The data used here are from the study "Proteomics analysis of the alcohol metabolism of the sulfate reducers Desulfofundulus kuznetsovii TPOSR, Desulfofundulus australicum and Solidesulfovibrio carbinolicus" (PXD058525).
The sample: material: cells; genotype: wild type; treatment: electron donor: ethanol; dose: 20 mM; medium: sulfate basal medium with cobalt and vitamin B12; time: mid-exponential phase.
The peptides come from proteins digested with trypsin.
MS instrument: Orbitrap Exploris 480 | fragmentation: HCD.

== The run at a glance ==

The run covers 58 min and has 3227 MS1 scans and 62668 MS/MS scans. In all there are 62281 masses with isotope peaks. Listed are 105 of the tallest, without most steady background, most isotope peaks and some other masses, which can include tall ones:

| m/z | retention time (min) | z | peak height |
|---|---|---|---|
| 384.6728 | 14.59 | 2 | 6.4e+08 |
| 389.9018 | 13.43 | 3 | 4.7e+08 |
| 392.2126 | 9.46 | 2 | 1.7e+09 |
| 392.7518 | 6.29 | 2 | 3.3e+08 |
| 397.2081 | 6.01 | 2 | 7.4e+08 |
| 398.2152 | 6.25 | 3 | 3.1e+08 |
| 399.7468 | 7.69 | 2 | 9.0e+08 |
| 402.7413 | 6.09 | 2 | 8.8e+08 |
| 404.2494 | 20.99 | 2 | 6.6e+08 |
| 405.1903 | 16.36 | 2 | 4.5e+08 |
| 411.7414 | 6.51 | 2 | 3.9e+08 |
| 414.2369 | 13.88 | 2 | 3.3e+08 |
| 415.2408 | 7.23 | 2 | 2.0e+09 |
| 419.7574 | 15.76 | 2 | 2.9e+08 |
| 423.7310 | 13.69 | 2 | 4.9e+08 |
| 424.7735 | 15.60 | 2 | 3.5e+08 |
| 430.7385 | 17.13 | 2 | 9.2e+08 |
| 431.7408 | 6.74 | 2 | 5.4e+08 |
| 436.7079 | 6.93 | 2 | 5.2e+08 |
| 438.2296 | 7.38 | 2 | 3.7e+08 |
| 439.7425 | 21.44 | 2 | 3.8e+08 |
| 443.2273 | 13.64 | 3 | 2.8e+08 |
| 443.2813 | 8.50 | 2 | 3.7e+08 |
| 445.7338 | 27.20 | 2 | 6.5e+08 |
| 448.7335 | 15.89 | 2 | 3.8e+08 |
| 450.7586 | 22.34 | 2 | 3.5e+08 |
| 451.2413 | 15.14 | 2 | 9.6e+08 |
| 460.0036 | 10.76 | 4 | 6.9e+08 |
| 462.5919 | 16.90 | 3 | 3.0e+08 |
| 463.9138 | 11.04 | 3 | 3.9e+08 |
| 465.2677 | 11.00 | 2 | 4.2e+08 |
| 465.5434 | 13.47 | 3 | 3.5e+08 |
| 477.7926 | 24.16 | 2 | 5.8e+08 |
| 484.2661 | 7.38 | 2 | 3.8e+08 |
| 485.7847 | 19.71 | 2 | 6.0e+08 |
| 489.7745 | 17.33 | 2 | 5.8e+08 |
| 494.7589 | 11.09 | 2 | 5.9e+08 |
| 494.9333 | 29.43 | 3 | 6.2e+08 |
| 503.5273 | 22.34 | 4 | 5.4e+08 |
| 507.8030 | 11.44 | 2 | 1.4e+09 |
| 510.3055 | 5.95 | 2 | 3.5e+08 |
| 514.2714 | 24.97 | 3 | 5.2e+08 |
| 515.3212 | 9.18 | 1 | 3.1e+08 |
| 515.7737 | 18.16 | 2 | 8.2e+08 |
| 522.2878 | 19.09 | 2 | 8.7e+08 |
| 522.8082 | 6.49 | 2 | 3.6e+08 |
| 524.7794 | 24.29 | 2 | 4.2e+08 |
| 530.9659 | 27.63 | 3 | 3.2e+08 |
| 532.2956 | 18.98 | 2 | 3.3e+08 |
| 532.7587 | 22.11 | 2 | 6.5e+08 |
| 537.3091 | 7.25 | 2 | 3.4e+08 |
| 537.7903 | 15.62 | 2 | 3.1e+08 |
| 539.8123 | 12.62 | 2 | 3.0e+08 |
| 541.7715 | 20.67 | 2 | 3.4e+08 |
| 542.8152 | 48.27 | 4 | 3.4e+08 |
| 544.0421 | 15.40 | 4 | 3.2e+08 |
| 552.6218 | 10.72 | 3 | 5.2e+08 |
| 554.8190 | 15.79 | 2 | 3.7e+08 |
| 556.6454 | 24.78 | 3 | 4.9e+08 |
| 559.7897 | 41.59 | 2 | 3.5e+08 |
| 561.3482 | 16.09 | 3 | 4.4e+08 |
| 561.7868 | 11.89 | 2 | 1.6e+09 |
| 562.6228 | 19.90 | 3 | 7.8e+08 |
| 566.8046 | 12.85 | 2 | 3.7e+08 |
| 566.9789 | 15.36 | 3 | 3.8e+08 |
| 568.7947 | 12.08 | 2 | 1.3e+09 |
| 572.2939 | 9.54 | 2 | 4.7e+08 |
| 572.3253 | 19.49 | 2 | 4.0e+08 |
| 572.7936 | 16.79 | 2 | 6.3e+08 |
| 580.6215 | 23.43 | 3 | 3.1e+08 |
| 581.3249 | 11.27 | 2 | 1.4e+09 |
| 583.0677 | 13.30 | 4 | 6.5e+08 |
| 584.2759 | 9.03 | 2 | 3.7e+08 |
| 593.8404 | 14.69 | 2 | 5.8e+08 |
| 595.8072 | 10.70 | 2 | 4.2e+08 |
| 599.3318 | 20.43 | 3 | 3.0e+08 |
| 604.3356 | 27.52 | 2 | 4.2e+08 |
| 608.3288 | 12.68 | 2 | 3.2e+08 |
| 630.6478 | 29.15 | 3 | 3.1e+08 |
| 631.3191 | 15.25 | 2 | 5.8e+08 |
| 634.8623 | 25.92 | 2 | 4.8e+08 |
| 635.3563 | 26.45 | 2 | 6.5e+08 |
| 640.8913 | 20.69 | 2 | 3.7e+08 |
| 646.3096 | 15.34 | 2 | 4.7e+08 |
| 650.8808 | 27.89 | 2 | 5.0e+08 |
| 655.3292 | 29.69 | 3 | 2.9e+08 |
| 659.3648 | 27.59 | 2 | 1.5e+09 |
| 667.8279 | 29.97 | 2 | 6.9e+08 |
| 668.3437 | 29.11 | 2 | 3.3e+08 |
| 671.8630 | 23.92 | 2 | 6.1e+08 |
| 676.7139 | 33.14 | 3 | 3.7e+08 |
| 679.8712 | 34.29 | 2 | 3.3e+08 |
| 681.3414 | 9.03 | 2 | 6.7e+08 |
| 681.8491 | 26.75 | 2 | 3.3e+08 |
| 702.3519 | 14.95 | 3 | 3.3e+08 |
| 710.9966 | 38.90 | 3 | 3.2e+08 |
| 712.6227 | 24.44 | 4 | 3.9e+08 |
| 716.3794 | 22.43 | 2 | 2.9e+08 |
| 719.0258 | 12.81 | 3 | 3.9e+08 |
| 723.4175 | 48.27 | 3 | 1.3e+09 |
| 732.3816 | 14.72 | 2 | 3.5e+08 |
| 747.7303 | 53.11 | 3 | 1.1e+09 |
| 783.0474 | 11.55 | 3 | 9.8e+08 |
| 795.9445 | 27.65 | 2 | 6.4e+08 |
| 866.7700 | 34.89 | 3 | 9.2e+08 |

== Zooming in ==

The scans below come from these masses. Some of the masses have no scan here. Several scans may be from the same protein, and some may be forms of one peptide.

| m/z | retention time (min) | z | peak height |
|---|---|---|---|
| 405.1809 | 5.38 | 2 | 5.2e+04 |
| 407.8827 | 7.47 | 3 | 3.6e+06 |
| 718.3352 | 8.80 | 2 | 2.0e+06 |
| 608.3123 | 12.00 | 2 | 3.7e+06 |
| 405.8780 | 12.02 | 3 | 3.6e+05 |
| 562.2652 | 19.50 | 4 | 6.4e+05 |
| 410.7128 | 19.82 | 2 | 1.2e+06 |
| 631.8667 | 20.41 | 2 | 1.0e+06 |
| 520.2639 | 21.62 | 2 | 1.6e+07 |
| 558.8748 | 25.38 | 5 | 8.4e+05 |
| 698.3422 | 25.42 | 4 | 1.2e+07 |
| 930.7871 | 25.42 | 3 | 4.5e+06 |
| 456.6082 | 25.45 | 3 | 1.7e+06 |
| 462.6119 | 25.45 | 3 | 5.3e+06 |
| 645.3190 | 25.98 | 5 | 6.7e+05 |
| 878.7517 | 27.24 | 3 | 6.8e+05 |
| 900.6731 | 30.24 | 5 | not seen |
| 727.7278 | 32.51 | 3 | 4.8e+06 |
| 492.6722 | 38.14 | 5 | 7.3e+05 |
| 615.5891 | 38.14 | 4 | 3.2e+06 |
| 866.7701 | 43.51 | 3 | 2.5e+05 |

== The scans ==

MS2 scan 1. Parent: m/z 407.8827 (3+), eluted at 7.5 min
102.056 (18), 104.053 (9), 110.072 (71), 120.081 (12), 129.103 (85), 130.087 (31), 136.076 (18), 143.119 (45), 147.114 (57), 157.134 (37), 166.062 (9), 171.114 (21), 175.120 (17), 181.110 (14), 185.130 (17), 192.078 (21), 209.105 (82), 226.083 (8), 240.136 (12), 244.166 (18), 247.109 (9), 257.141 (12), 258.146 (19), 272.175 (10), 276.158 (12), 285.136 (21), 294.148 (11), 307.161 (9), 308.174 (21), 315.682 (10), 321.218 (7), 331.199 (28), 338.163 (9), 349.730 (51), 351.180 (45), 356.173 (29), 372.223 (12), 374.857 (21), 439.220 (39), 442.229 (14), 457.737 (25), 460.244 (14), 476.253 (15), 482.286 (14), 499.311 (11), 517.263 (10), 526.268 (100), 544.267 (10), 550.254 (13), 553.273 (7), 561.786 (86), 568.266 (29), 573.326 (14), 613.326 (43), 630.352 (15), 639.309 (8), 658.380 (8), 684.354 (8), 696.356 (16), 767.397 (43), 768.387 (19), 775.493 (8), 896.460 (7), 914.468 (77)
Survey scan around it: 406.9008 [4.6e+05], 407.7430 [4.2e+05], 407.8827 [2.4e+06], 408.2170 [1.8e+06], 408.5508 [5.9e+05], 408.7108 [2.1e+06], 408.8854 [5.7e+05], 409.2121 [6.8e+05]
Assignments:
147.114,y1
276.158,y2
439.220,y3
568.266,y4
696.356,y5
767.397,y6
914.468,y7
457.737,y7^2
526.268,y8^2
351.180,y8^3
561.786,y9^2
374.857,y9^3
171.114,b2
308.174,b3
129.103,y1-H2O
130.087,y1-NH3
258.146,y2-H2O
550.254,y4-H2O
896.460,y7-H2O
517.263,y8-H2O^2
553.273,y9-NH3^2
143.119,a2
181.110,AH-CO internal
209.105,AH internal
257.141,HF-CO internal
285.136,HF internal
356.173,AHF internal
476.253,FAKE internal
102.056,imm E
110.072,imm H
120.081,imm F
136.076,imm Y
Best match: VAHFAKEYEK
Certainty: high, 99%

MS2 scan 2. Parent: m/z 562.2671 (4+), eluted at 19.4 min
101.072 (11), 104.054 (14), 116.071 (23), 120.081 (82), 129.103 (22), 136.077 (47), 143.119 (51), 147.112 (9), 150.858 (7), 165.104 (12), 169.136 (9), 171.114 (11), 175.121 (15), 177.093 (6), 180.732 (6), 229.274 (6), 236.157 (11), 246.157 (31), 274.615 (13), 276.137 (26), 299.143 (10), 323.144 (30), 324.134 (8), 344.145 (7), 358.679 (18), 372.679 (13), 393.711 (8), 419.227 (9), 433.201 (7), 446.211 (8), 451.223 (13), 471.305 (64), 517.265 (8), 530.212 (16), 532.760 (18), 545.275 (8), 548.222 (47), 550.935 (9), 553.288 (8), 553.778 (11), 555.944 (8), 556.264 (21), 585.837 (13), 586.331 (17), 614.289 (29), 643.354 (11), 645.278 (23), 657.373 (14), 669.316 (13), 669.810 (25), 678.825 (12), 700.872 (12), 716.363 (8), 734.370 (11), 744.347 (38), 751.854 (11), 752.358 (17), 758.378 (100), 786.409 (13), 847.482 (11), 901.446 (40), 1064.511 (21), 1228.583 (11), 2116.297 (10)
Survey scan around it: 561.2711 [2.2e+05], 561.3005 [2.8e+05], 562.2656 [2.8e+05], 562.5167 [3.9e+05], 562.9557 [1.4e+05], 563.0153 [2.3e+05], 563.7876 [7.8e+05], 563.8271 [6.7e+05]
Assignments:
175.121,y1
471.305,y4
236.157,y4^2
586.331,y5
657.373,y6
786.409,y7
393.711,y7^2
901.446,y8
451.223,y8^2
1064.511,y9
532.760,y9^2
614.289,y10^2
751.854,y12^2
433.201,b4
548.222,b5
274.615,b5^2
645.278,b6
323.144,b6^2
744.347,b7
372.679,b7^2
446.211,b8^2
669.316,y11-H2O^2
669.810,y11-NH3^2
344.145,b3-H2O
530.212,b5-H2O
276.137,FQ internal
324.134,HAD internal
101.072,imm Q
120.081,imm F
136.077,imm Y
752.358,y12^2 M+1
Best match: SHHADPVFQYYDEADPAKR
Certainty: high, 98%

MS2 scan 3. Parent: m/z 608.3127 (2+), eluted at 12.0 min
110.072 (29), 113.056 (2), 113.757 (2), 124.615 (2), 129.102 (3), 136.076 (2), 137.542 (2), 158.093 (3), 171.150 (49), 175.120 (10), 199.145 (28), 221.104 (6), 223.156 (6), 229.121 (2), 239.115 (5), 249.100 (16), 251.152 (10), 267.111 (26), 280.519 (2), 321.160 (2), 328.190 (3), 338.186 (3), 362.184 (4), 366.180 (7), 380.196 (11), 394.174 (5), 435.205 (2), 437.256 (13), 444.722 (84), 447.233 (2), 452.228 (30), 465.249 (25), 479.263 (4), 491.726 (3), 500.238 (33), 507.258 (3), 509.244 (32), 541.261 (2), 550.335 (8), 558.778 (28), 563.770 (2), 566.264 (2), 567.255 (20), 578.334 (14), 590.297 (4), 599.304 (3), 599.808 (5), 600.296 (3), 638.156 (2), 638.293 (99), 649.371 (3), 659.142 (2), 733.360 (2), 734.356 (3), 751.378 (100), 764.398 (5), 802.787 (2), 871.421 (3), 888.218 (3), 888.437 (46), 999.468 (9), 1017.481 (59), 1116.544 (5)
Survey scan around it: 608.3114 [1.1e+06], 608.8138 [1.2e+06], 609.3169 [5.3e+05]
Assignments:
175.120,y1
338.186,y2
452.228,y3
567.255,y4
638.293,y5
751.378,y6
888.437,y7
444.722,y7^2
1017.481,y8
509.244,y8^2
1116.544,y9
558.778,y9^2
199.145,b2
328.190,b3
465.249,b4
578.334,b5
649.371,b6
764.398,b7
158.093,y1-NH3
321.160,y2-NH3
435.205,y3-NH3
734.356,y6-NH3
999.468,y8-H2O
500.238,y8-H2O^2
447.233,b4-H2O
171.150,a2
437.256,a4
550.335,a5
599.304,precursor-H2O^2
223.156,HL-CO internal
229.121,VE internal
239.115,EH-CO internal
249.100,EH-H2O internal
251.152,HL internal
267.111,EH internal
362.184,EHL-H2O internal
366.180,VEH internal
380.196,EHL internal
479.263,VEHL internal
110.072,imm H
136.076,imm Y
Best match: VVEHLADNYR
Certainty: high, 99%

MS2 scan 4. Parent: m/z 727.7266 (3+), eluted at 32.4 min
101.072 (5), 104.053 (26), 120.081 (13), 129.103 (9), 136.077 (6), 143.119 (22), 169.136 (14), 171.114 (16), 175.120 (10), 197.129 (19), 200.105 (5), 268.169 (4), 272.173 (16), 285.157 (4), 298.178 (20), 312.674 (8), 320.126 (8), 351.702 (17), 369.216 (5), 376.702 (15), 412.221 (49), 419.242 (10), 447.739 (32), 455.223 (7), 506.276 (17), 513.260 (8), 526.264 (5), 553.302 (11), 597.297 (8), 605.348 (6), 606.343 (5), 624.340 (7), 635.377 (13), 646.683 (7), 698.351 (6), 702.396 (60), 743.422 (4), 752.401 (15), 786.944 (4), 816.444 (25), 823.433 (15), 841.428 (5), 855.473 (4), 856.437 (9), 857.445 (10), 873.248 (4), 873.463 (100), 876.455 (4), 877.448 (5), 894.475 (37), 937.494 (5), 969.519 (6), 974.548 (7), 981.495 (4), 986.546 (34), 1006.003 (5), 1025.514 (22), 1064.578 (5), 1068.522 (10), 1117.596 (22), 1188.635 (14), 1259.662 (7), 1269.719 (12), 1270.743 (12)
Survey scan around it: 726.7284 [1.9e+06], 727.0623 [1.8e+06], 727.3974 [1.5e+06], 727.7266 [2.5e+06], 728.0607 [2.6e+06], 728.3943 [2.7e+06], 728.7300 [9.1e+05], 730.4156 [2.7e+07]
Assignments:
175.120,y1
272.173,y2
419.242,y3
506.276,y4
605.348,y5
702.396,y6
351.702,y6^2
816.444,y7
873.463,y8
986.546,y9
1117.596,y10
1188.635,y11
1259.662,y12
857.445,y17^2
171.114,b2
268.169,b3
1064.578,b12
856.437,y8-NH3
969.519,y9-NH3
143.119,a2
169.136,VP-CO internal
197.129,VP internal
200.105,AQ internal
285.157,IGN internal
298.178,PVT internal
526.264,PSAAQA internal
553.302,PVTPSA internal
101.072,imm Q
104.053,imm M
120.081,imm F
Best match: AVPVTPSAAQAAMIGNPVSFPR
Certainty: high, 99%

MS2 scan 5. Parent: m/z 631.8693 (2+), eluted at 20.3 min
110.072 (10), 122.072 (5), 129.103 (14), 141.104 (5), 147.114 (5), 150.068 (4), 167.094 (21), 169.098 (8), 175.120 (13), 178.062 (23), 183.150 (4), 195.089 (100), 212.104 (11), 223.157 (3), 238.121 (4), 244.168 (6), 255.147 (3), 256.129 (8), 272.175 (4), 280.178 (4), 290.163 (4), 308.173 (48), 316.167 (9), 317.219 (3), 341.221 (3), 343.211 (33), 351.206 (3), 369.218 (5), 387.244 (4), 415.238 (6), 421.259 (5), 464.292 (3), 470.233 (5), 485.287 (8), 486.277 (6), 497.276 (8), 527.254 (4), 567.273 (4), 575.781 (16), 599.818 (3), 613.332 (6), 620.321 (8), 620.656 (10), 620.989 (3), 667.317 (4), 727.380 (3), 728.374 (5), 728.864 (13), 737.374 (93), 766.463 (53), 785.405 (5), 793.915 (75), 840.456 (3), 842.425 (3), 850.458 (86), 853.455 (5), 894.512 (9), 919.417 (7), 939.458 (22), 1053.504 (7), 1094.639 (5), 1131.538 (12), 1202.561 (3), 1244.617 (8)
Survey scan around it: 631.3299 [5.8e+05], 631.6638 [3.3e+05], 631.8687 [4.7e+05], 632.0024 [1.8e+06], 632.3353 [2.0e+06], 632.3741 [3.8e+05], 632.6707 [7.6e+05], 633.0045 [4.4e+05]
Assignments:
175.120,y1
485.287,y4
766.463,y7
894.512,y8
1094.639,y10
169.098,b2
256.129,b3
369.218,b4
497.276,b5
238.121,b3-H2O
351.206,b4-H2O
141.104,a2
341.221,a4
Best match: PASLQPAIPVNR
Certainty: medium, 75%

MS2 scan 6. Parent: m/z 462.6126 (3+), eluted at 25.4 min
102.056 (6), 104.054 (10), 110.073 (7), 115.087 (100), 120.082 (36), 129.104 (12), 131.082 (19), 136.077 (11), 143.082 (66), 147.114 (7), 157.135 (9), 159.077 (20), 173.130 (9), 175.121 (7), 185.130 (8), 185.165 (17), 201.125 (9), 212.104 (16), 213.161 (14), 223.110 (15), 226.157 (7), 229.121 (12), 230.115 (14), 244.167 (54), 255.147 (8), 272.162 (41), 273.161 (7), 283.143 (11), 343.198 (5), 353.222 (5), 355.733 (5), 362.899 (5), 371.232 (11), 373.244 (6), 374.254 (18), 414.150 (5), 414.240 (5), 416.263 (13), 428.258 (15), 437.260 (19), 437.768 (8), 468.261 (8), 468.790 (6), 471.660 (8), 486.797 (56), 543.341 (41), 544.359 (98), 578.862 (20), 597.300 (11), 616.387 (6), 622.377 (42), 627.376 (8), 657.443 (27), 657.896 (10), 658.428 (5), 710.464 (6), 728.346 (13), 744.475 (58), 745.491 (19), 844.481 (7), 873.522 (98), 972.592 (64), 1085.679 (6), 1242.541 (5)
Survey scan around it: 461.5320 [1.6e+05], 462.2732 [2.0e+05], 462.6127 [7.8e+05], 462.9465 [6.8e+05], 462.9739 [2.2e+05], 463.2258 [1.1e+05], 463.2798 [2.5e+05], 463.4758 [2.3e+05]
Assignments:
147.114,y1
374.254,y3
544.359,y5
657.443,y6
744.475,y7
873.522,y8
437.260,y8^2
972.592,y9
486.797,y9^2
1085.679,y10
543.341,y10^2
578.862,y11^2
622.377,y12^2
657.896,y13^2
143.082,b2
230.115,b3
414.240,b5
129.104,y1-H2O
428.258,y8-H2O^2
212.104,b3-H2O
283.143,b4-H2O
115.087,a2
131.082,AS-CO internal
157.135,AI-CO internal
159.077,AS internal
173.130,SL-CO internal
185.130,AI internal
185.165,IV-CO internal
201.125,SL internal
213.161,IV internal
229.121,VE internal
272.162,SAI internal
343.198,ASAI internal
371.232,SAIV internal
102.056,imm E
Best match: AASAIVESLGLARK
Certainty: high, 99%

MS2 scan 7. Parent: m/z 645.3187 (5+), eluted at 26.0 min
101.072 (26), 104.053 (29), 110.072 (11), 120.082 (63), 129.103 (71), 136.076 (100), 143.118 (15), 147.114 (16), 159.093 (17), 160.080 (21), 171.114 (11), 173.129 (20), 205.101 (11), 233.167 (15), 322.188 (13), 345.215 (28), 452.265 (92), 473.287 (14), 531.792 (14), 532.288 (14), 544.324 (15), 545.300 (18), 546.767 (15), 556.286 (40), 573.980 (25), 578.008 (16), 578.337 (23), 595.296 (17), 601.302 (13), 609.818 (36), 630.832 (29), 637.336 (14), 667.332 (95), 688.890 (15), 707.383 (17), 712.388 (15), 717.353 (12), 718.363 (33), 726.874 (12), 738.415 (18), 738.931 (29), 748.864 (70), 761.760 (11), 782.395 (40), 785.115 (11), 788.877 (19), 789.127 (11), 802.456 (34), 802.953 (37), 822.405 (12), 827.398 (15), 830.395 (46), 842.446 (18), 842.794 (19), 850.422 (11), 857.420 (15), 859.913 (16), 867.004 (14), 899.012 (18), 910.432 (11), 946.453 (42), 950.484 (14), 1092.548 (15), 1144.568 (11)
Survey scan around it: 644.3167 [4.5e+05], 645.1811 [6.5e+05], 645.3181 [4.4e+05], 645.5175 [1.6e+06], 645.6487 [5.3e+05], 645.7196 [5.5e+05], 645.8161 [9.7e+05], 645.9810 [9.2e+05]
Assignments:
322.188,y2
452.265,y7^2
545.300,y9^2
609.818,y10^2
667.332,y11^2
748.864,y12^2
830.395,y13^2
546.767,b10^2
595.296,b11^2
718.363,b13^2
782.395,b14^2
601.302,y10-NH3^2
233.167,a2
101.072,imm Q
110.072,imm H
120.082,imm F
136.076,imm Y
Best match: IFGVQSHHADPVFQYYDEADPAKREFR
Certainty: fairly high, 90%

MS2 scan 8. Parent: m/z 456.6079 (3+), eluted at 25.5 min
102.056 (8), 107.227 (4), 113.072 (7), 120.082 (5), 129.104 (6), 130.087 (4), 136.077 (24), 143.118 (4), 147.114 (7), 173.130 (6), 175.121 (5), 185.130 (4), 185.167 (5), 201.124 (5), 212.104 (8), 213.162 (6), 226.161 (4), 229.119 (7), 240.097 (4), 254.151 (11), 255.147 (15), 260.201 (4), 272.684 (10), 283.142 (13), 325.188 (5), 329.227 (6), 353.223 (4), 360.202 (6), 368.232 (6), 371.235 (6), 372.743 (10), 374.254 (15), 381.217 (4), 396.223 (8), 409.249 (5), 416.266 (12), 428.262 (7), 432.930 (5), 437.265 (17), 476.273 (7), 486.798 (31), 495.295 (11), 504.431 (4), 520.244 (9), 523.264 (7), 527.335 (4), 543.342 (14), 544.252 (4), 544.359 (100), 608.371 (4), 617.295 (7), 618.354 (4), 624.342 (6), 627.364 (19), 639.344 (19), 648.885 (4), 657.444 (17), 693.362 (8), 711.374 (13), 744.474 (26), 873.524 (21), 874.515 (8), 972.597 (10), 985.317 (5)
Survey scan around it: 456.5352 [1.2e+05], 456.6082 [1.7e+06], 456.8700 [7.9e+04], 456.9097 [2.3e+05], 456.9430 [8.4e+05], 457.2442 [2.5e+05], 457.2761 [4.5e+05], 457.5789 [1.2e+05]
Compared with scan 6, this peptide measures about 18.01 Da lighter. Recurring here: that scan's y5, y6, y7, y8, y8^2, y9, y9^2 and y10^2. Shifted by that mass, divided by the ion's charge: scan 6's b3 to 212.104, b5 to 396.223, y13^2 to 648.885.
Assignments:
147.114,y1
374.254,y3
544.359,y5
272.684,y5^2
657.444,y6
329.227,y6^2
744.474,y7
372.743,y7^2
873.524,y8
437.265,y8^2
972.597,y9
486.798,y9^2
543.342,y10^2
409.249,y12^3
648.885,y13^2
432.930,y13^3
212.104,b3
283.142,b4
396.223,b5
495.295,b6
624.342,b7
711.374,b8
129.104,y1-H2O
130.087,y1-NH3
527.335,y5-NH3
428.262,y8-H2O^2
693.362,b8-H2O
255.147,a4
368.232,a5
173.130,SL-CO internal
185.130,AI internal
185.167,IV-CO internal
201.124,SL internal
213.162,IV internal
229.119,VE internal
254.151,S(-h2o)AI internal
325.188,AS(-h2o)AI internal
353.223,S(-h2o)AIV internal
371.235,SLGL internal
102.056,imm E
Best match: AAS(-h2o)AIVESLGLARK
Certainty: fairly high, 85%

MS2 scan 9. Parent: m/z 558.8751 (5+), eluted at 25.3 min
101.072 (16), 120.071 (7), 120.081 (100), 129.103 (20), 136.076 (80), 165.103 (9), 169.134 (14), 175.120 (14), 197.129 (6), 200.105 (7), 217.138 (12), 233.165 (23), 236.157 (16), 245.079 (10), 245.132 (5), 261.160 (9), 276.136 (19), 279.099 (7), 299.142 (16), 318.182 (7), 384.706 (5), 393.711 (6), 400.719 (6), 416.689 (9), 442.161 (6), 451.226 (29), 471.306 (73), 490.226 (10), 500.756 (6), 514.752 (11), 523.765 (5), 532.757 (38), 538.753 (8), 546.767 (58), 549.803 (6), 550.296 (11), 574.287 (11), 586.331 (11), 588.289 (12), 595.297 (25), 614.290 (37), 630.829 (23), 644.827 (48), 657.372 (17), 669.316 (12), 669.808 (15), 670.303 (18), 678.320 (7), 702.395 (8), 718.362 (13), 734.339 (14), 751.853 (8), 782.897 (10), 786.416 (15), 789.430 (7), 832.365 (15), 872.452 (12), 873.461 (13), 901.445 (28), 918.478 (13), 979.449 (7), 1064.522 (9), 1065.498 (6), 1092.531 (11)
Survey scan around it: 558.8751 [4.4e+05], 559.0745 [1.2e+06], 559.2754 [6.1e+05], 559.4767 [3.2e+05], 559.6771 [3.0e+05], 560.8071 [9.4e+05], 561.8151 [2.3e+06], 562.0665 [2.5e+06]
Compared with scan 7, the neutral mass is about 432.22 Da lighter. Recurring here: scan 7's b10^2, b11^2 and b13^2. Moved by the same mass, divided by the ion's charge: scan 7's y7^2 to 236.157 (y4^2 here), y10^2 to 393.711 (y7^2 here), y11^2 to 451.226 (y8^2 here), y12^2 to 532.757 (y9^2 here), y13^2 to 614.290 (y10^2 here).
Assignments:
175.120,y1
471.306,y4
236.157,y4^2
586.331,y5
657.372,y6
786.416,y7
393.711,y7^2
901.445,y8
451.226,y8^2
1064.522,y9
532.757,y9^2
614.290,y10^2
678.320,y11^2
751.853,y12^2
261.160,b2
318.182,b3
1092.531,b10
546.767,b10^2
595.297,b11^2
644.827,b12^2
718.362,b13^2
384.706,y7-H2O^2
669.316,y11-H2O^2
669.808,y11-NH3^2
233.165,a2
169.134,PV-CO internal
197.129,PV internal
245.079,DE internal
276.136,FQ internal
279.099,YD internal
442.161,YYD internal
101.072,imm Q
120.081,imm F
136.076,imm Y
Best match: IFGVQSHHADPVFQYYDEADPAKR
Certainty: high, 99%

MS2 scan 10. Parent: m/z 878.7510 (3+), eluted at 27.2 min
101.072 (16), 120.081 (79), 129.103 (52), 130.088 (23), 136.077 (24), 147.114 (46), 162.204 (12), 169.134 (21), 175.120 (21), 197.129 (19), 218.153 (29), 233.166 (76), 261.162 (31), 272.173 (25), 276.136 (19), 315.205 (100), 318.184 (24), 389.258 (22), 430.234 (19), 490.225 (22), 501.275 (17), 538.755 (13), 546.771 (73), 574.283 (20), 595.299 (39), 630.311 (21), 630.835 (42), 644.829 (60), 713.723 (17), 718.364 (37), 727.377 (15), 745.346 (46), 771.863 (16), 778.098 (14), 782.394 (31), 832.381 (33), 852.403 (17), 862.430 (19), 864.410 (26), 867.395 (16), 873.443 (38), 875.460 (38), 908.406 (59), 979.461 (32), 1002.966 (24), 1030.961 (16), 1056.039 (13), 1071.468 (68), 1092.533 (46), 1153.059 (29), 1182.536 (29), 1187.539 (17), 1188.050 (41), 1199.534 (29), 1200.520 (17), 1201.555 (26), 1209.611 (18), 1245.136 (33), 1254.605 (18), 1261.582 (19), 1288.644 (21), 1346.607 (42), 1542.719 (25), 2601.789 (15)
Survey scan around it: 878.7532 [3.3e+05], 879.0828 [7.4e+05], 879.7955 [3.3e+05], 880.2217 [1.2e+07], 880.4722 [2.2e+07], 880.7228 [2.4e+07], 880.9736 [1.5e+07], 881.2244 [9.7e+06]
Compared with scan 9, this peptide measures about 156.11 Da lighter. Shared peaks include that scan's b2, b3, b10, b10^2, b11^2, b12^2 and b13^2. Shifted by that mass: that scan's y4 to 315.205 (y3 here), y5 to 430.234 (y4 here), y6 to 501.275 (y5 here), y7 to 630.311 (y6 here), y8 to 745.346 (y7 here).
Assignments:
147.114,y1
218.153,y2
315.205,y3
430.234,y4
501.275,y5
630.311,y6
745.346,y7
908.406,y8
1071.468,y9
1199.534,y10
1346.607,y11
1542.719,y13
771.863,y13^2
1187.539,y21^2
261.162,b2
318.184,b3
1092.533,b10
546.771,b10^2
595.299,b11^2
1288.644,b12
644.829,b12^2
718.364,b13^2
782.394,b14^2
1002.966,b17^2
129.103,y1-H2O
130.088,y1-NH3
233.166,a2
169.134,PV-CO internal
197.129,PV internal
276.136,FQ internal
101.072,imm Q
120.081,imm F
136.077,imm Y
1188.050,y21^2 M+1
Best match: IFGVQSHHADPVFQYYDEADPAK
Certainty: high, 99%

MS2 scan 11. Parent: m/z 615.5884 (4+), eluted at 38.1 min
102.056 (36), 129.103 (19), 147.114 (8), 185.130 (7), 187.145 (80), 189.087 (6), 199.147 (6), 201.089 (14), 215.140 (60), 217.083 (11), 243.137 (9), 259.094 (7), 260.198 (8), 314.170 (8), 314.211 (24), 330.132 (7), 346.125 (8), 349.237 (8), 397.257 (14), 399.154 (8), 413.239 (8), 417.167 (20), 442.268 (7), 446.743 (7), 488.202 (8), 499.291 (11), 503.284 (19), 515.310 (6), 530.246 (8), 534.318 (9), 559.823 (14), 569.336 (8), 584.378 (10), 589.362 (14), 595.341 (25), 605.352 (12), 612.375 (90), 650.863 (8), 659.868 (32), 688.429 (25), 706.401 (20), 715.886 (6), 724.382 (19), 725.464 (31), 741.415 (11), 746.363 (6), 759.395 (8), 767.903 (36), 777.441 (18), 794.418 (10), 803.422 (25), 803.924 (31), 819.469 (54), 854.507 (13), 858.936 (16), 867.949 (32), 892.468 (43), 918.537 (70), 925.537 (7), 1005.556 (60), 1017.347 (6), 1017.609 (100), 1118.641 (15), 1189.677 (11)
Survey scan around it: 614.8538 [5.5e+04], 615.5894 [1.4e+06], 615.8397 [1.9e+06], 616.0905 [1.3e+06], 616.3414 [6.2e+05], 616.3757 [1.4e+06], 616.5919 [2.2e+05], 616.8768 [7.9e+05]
Assignments:
147.114,y1
260.198,y2
397.257,y3
534.318,y4
605.352,y5
706.401,y6
777.441,y7
892.468,y8
446.743,y8^2
1005.556,y9
503.284,y9^2
1118.641,y10
559.823,y10^2
1189.677,y11
595.341,y11^2
659.868,y12^2
724.382,y13^2
767.903,y14^2
803.422,y15^2
867.949,y16^2
442.268,b4
499.291,b5
612.375,b6
725.464,b7
854.507,b8
925.537,b9
129.103,y1-H2O
650.863,y12-H2O^2
759.395,y14-NH3^2
794.418,y15-H2O^2
858.936,y16-H2O^2
584.378,a6
185.130,AI internal
189.087,SE-CO internal
201.089,EA internal
217.083,SE internal
243.137,EL internal
259.094,EE internal
330.132,EEA internal
346.125,SEE internal
413.239,ELGL internal
417.167,EASE internal
102.056,imm E
803.924,y15^2 M+1
Best match: AKELGLIEASEEAILDATAHHLK
Certainty: high, 98%
Probable co-eluting peptide: TIVVMVETLVK, charge 2, m/z 616.37; its peaks: b2 215.140, b3 314.211, y5 589.362, y6 688.429, y7 819.469, y8 918.537, y9 1017.609

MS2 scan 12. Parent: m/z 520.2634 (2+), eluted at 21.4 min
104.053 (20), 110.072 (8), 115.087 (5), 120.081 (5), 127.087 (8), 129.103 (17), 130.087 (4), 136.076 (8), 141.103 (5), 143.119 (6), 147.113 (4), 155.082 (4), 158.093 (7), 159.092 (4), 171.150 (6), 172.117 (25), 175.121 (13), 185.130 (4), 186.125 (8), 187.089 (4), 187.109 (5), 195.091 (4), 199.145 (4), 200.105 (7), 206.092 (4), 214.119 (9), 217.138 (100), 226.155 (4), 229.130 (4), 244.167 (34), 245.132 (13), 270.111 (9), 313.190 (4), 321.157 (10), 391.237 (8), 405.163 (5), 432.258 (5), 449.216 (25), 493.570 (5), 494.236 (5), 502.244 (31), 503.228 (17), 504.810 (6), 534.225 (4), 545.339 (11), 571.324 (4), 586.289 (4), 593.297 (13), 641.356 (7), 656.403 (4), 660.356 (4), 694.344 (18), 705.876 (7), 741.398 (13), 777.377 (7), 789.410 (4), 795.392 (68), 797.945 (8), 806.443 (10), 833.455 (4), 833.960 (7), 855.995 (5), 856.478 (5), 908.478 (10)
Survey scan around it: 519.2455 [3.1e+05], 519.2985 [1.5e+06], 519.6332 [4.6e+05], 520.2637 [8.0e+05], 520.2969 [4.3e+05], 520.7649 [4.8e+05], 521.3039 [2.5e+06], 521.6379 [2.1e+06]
Assignments:
147.113,y1
244.167,y2
391.237,y3
593.297,y5
694.344,y6
795.392,y7
908.478,y8
245.132,b2
129.103,y1-H2O
130.087,y1-NH3
226.155,y2-H2O
777.377,y7-H2O
217.138,a2
405.163,TTSD internal
104.053,imm M
120.081,imm F
Best match: MITTSDFPK
Certainty: high, 99%

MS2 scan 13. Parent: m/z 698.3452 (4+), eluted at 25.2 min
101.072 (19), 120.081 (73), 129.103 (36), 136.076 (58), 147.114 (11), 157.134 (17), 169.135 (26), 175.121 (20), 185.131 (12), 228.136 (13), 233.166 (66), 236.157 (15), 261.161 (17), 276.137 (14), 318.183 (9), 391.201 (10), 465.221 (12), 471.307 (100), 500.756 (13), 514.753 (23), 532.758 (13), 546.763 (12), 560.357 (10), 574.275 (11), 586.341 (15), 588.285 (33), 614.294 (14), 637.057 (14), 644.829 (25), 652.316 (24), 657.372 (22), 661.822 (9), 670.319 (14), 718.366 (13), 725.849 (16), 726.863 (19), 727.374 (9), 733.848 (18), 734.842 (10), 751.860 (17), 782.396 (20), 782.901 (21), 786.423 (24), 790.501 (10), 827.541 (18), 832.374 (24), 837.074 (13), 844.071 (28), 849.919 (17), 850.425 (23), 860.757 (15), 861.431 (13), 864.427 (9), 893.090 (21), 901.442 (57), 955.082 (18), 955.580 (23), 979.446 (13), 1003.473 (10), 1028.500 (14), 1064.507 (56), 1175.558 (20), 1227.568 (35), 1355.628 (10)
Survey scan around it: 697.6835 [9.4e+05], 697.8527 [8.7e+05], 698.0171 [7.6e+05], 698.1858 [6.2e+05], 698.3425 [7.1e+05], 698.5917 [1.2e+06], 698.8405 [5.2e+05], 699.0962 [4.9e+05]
Same neutral mass as scan 9, at another charge and at about the same time. The peaks in common include that scan's y5, y6, y7, y8, y9, y9^2, y10^2 and y12^2.
Assignments:
175.121,y1
471.307,y4
236.157,y4^2
586.341,y5
657.372,y6
786.423,y7
901.442,y8
1064.507,y9
532.758,y9^2
1227.568,y10
614.294,y10^2
1355.628,y11
751.860,y12^2
849.919,y14^2
844.071,y22^3
893.090,y23^3
261.161,b2
318.183,b3
546.763,b10^2
644.829,b12^2
718.366,b13^2
782.396,b14^2
233.166,a2
228.136,VQ internal
276.137,FQ internal
101.072,imm Q
120.081,imm F
136.076,imm Y
782.901,b14^2 M+1
850.425,y14^2 M+1
Best match: IFGVQSHHADPVFQYYDEADPAKR
Certainty: high, 99%

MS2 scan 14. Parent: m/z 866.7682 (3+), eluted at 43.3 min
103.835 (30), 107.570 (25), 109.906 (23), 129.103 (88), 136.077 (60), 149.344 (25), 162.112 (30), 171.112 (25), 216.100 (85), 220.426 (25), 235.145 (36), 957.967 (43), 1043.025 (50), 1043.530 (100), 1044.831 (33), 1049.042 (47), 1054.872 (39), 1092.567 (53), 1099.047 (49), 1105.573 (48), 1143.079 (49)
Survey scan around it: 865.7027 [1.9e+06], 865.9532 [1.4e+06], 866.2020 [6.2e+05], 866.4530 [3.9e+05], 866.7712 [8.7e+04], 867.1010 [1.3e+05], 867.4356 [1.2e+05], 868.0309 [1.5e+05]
Assignments: none made
Best match: none found

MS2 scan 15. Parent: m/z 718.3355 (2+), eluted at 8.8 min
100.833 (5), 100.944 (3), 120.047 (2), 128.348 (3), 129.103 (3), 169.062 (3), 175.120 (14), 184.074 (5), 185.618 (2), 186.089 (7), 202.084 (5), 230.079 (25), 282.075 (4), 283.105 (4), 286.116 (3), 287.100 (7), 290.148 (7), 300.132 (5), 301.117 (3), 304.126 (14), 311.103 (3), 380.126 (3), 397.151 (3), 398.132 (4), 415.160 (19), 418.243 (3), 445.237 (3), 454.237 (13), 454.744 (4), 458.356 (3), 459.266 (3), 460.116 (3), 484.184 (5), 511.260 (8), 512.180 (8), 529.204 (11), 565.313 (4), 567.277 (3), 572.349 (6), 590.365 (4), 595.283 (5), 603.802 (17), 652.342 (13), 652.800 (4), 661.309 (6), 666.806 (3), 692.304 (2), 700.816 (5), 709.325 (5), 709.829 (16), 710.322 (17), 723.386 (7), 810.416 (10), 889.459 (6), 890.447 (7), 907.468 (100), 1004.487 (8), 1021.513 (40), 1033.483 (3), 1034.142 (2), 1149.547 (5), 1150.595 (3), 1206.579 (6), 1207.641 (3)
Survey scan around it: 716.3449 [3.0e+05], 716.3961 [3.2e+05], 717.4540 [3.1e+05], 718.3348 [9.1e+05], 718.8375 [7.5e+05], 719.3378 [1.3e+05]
Assignments:
175.120,y1
290.148,y2
418.243,y3
565.313,y4
652.342,y5
723.386,y6
810.416,y7
907.468,y8
454.237,y8^2
1021.513,y9
511.260,y9^2
603.802,y11^2
661.309,y12^2
230.079,b2
287.100,b3
415.160,b4
529.204,b5
889.459,y8-H2O
890.447,y8-NH3
445.237,y8-H2O^2
1004.487,y9-NH3
595.283,y11-NH3^2
652.800,y12-NH3^2
397.151,b4-H2O
398.132,b4-NH3
512.180,b5-NH3
202.084,a2
709.325,precursor-H2O^2
709.829,precursor-NH3^2
186.089,GQ internal
300.132,GQN internal
301.117,DGQ internal
Best match: NDGQNPSASFKDR
Certainty: high, 99%

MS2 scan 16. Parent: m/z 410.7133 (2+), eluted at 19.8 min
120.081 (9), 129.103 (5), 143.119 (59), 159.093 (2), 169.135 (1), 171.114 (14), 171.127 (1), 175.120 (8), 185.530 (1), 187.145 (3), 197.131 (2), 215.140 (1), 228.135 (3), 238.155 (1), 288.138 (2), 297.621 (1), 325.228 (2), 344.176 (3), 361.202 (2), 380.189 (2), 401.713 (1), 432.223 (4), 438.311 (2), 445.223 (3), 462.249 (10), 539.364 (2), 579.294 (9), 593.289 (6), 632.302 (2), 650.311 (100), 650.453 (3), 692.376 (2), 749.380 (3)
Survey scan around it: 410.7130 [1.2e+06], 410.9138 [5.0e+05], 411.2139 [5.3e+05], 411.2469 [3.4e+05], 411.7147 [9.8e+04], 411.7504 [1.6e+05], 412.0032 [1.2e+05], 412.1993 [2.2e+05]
Assignments:
175.120,y1
361.202,y2
462.249,y3
593.289,y4
650.311,y5
749.380,y6
171.114,b2
228.135,b3
344.176,y2-NH3
445.223,y3-NH3
632.302,y5-H2O
143.119,a2
288.138,TW internal
159.093,imm W
Best match: AVGMTWR
Certainty: high, 99%

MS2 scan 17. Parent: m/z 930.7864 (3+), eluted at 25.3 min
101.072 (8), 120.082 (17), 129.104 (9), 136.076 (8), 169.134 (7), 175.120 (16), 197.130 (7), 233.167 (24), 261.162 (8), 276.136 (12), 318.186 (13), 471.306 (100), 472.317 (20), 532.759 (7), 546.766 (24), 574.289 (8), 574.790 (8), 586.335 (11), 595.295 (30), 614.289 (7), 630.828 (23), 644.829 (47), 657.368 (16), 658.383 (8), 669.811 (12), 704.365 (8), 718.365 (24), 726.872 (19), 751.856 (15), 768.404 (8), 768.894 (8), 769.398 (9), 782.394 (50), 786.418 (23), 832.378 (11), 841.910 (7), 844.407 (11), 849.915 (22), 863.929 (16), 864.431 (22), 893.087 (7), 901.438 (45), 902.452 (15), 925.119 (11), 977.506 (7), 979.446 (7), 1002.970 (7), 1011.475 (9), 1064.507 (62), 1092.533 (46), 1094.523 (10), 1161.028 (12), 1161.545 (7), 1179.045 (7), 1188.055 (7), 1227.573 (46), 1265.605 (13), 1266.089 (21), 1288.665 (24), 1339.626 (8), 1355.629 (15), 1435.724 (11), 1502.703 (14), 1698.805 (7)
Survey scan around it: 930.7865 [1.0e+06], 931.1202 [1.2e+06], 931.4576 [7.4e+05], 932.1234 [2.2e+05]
Same neutral mass as scan 9, at another charge and at about the same time. Shared peaks include that scan's y5, y6, y7, y8, y9, y9^2, y10^2 and y12^2.
Assignments:
175.120,y1
471.306,y4
586.335,y5
657.368,y6
786.418,y7
901.438,y8
1064.507,y9
532.759,y9^2
1227.573,y10
614.289,y10^2
1355.629,y11
1502.703,y12
751.856,y12^2
1698.805,y14
849.915,y14^2
1011.475,y17^2
1265.605,y22^2
893.087,y23^3
261.162,b2
318.186,b3
769.398,b7
977.506,b9
1092.533,b10
546.766,b10^2
595.295,b11^2
1288.665,b12
644.829,b12^2
1435.724,b13
718.365,b13^2
782.394,b14^2
863.929,b15^2
1002.970,b17^2
768.404,y7-H2O
669.811,y11-NH3^2
1179.045,y20-NH3^2
233.167,a2
925.119,precursor-NH3^3
169.134,PV-CO internal
197.130,PV internal
276.136,FQ internal
101.072,imm Q
120.082,imm F
136.076,imm Y
864.431,b15^2 M+1
Best match: IFGVQSHHADPVFQYYDEADPAKR
Certainty: high, 99%

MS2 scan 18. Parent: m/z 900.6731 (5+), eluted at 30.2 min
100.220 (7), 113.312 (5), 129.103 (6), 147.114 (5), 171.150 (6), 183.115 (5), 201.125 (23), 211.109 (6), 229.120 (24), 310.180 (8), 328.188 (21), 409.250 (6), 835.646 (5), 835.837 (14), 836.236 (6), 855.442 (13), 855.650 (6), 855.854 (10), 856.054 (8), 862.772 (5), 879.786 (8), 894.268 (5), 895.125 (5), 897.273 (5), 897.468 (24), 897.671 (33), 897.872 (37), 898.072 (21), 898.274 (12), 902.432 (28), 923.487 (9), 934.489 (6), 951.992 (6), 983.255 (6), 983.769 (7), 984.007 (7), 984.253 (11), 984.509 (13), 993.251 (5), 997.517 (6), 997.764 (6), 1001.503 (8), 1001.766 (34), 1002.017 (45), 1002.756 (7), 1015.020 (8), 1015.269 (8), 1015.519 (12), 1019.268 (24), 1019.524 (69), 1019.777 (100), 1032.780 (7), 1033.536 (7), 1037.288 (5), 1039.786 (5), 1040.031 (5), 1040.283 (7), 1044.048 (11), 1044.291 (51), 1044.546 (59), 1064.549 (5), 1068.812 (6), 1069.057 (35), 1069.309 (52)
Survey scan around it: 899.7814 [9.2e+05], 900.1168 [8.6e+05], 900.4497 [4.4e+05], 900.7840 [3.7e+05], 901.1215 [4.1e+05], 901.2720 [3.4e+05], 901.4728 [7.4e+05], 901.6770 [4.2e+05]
Assignments: none made
Best match: unknown

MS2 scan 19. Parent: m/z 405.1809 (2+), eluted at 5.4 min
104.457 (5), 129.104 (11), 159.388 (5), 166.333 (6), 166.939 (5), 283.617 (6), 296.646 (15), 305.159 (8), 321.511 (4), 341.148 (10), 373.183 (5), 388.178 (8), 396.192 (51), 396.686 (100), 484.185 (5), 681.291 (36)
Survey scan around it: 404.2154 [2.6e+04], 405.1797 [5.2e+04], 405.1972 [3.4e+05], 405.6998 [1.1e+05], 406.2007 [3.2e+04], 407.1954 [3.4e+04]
Assignments: none made
Best match: no confident match

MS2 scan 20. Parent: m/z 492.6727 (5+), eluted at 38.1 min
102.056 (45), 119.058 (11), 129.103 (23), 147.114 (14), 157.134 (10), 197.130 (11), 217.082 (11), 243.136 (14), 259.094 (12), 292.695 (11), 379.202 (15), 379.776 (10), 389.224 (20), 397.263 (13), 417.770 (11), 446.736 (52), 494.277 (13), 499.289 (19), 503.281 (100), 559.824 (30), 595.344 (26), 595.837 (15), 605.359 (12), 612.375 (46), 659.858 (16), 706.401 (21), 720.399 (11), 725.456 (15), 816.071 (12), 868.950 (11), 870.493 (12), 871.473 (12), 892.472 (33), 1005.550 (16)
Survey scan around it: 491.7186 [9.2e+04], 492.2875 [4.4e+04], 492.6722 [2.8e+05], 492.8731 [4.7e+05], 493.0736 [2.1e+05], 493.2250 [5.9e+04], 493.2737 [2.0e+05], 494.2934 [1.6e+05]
The same neutral mass as scan 11, in a different charge state and at about the same time. Recurring here: that scan's y6, y8, y8^2, y9, y9^2, y10^2, y11^2 and y12^2.
Assignments:
147.114,y1
397.263,y3
605.359,y5
706.401,y6
389.224,y7^2
892.472,y8
446.736,y8^2
1005.550,y9
503.281,y9^2
559.824,y10^2
595.344,y11^2
659.858,y12^2
499.289,b5
612.375,b6
725.456,b7
129.103,y1-H2O
494.277,y9-H2O^2
868.950,b17-NH3^2
217.082,SE internal
243.136,EL internal
259.094,EE internal
102.056,imm E
Best match: AKELGLIEASEEAILDATAHHLK
Certainty: high, 99%

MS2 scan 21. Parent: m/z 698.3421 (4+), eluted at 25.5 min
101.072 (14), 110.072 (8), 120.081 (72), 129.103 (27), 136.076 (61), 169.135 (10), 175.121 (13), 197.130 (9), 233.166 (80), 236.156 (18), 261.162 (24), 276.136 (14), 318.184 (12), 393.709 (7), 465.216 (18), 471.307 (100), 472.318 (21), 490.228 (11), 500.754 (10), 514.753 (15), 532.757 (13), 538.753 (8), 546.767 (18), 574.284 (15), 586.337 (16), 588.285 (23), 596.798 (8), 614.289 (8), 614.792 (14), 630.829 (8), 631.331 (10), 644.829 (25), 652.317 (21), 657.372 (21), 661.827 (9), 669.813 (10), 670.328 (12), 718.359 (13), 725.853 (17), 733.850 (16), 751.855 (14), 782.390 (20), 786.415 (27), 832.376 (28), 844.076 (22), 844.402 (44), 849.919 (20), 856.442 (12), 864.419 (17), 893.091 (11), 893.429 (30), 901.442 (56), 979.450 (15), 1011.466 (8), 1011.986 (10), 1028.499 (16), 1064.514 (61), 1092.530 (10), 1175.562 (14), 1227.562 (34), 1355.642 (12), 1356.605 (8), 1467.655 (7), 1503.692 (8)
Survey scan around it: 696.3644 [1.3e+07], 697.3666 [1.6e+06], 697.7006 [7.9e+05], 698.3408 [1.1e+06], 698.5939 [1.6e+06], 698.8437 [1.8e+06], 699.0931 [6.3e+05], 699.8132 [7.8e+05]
The same neutral mass as scan 9, in a different charge state and at about the same time. The peaks in common include scan 9's y6, y7, y7^2, y8, y9, y9^2, y10^2 and y12^2.
Assignments:
175.121,y1
471.307,y4
236.156,y4^2
586.337,y5
657.372,y6
786.415,y7
393.709,y7^2
901.442,y8
1064.514,y9
532.757,y9^2
1227.562,y10
614.289,y10^2
1355.642,y11
751.855,y12^2
849.919,y14^2
1011.466,y17^2
844.076,y22^3
893.091,y23^3
261.162,b2
318.184,b3
1092.530,b10
546.767,b10^2
644.829,b12^2
718.359,b13^2
782.390,b14^2
669.813,y11-NH3^2
233.166,a2
169.135,PV-CO internal
197.130,PV internal
276.136,FQ internal
101.072,imm Q
110.072,imm H
120.081,imm F
136.076,imm Y
893.429,y23^3 M+1
Best match: IFGVQSHHADPVFQYYDEADPAKR
Certainty: high, 99%

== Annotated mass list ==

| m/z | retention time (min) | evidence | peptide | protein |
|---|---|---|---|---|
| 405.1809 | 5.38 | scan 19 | unknown | - |
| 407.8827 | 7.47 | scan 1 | VAHFAKEYEK | thrC |
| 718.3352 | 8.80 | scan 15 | NDGQNPSASFKDR | thrC |
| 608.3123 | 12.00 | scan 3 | VVEHLADNYR | thrC |
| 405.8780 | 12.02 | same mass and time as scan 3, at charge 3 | VVEHLADNYR | thrC |
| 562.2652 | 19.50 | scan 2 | SHHADPVFQYYDEADPAKR | thrC |
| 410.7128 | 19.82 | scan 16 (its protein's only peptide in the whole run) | AVGMTWR | MBL fold metallo-hydrolase (A0A4P6HR63) (rests on one peptide) |
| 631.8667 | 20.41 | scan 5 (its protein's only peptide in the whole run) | PASLQPAIPVNR (uncertain) | histidine kinase (A0A4P6HJ94), if the peptide is right (rests on one peptide) |
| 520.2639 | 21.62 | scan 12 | MITTSDFPK | thrC |
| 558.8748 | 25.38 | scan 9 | IFGVQSHHADPVFQYYDEADPAKR | thrC |
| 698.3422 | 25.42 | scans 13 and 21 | IFGVQSHHADPVFQYYDEADPAKR | thrC |
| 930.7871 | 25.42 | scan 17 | IFGVQSHHADPVFQYYDEADPAKR | thrC |
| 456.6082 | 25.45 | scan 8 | AAS(-h2o)AIVESLGLARK | thrC |
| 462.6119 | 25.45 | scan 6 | AASAIVESLGLARK | thrC |
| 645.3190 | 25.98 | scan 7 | IFGVQSHHADPVFQYYDEADPAKREFR | thrC |
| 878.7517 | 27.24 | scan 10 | IFGVQSHHADPVFQYYDEADPAK | thrC |
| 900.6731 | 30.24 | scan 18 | unknown | - |
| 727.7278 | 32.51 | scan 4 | AVPVTPSAAQAAMIGNPVSFPR | thrC |
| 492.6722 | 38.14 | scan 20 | AKELGLIEASEEAILDATAHHLK | thrC |
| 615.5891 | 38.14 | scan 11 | AKELGLIEASEEAILDATAHHLK | thrC |
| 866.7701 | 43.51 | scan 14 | unknown | - |

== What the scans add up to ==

- Scans 1, 2, 3, 4, 6, 7, 8, 9, 10, 11, 12, 13, 15, 17, 20 and 21: 11 peptides of Threonine synthase (thrC, A0A4P6I2E1, Solidesulfovibrio carbinolicus). These scans cover residues 1-9, 122-134, 219-228, 295-353, 398-420 and 470-483 of its 483 residues.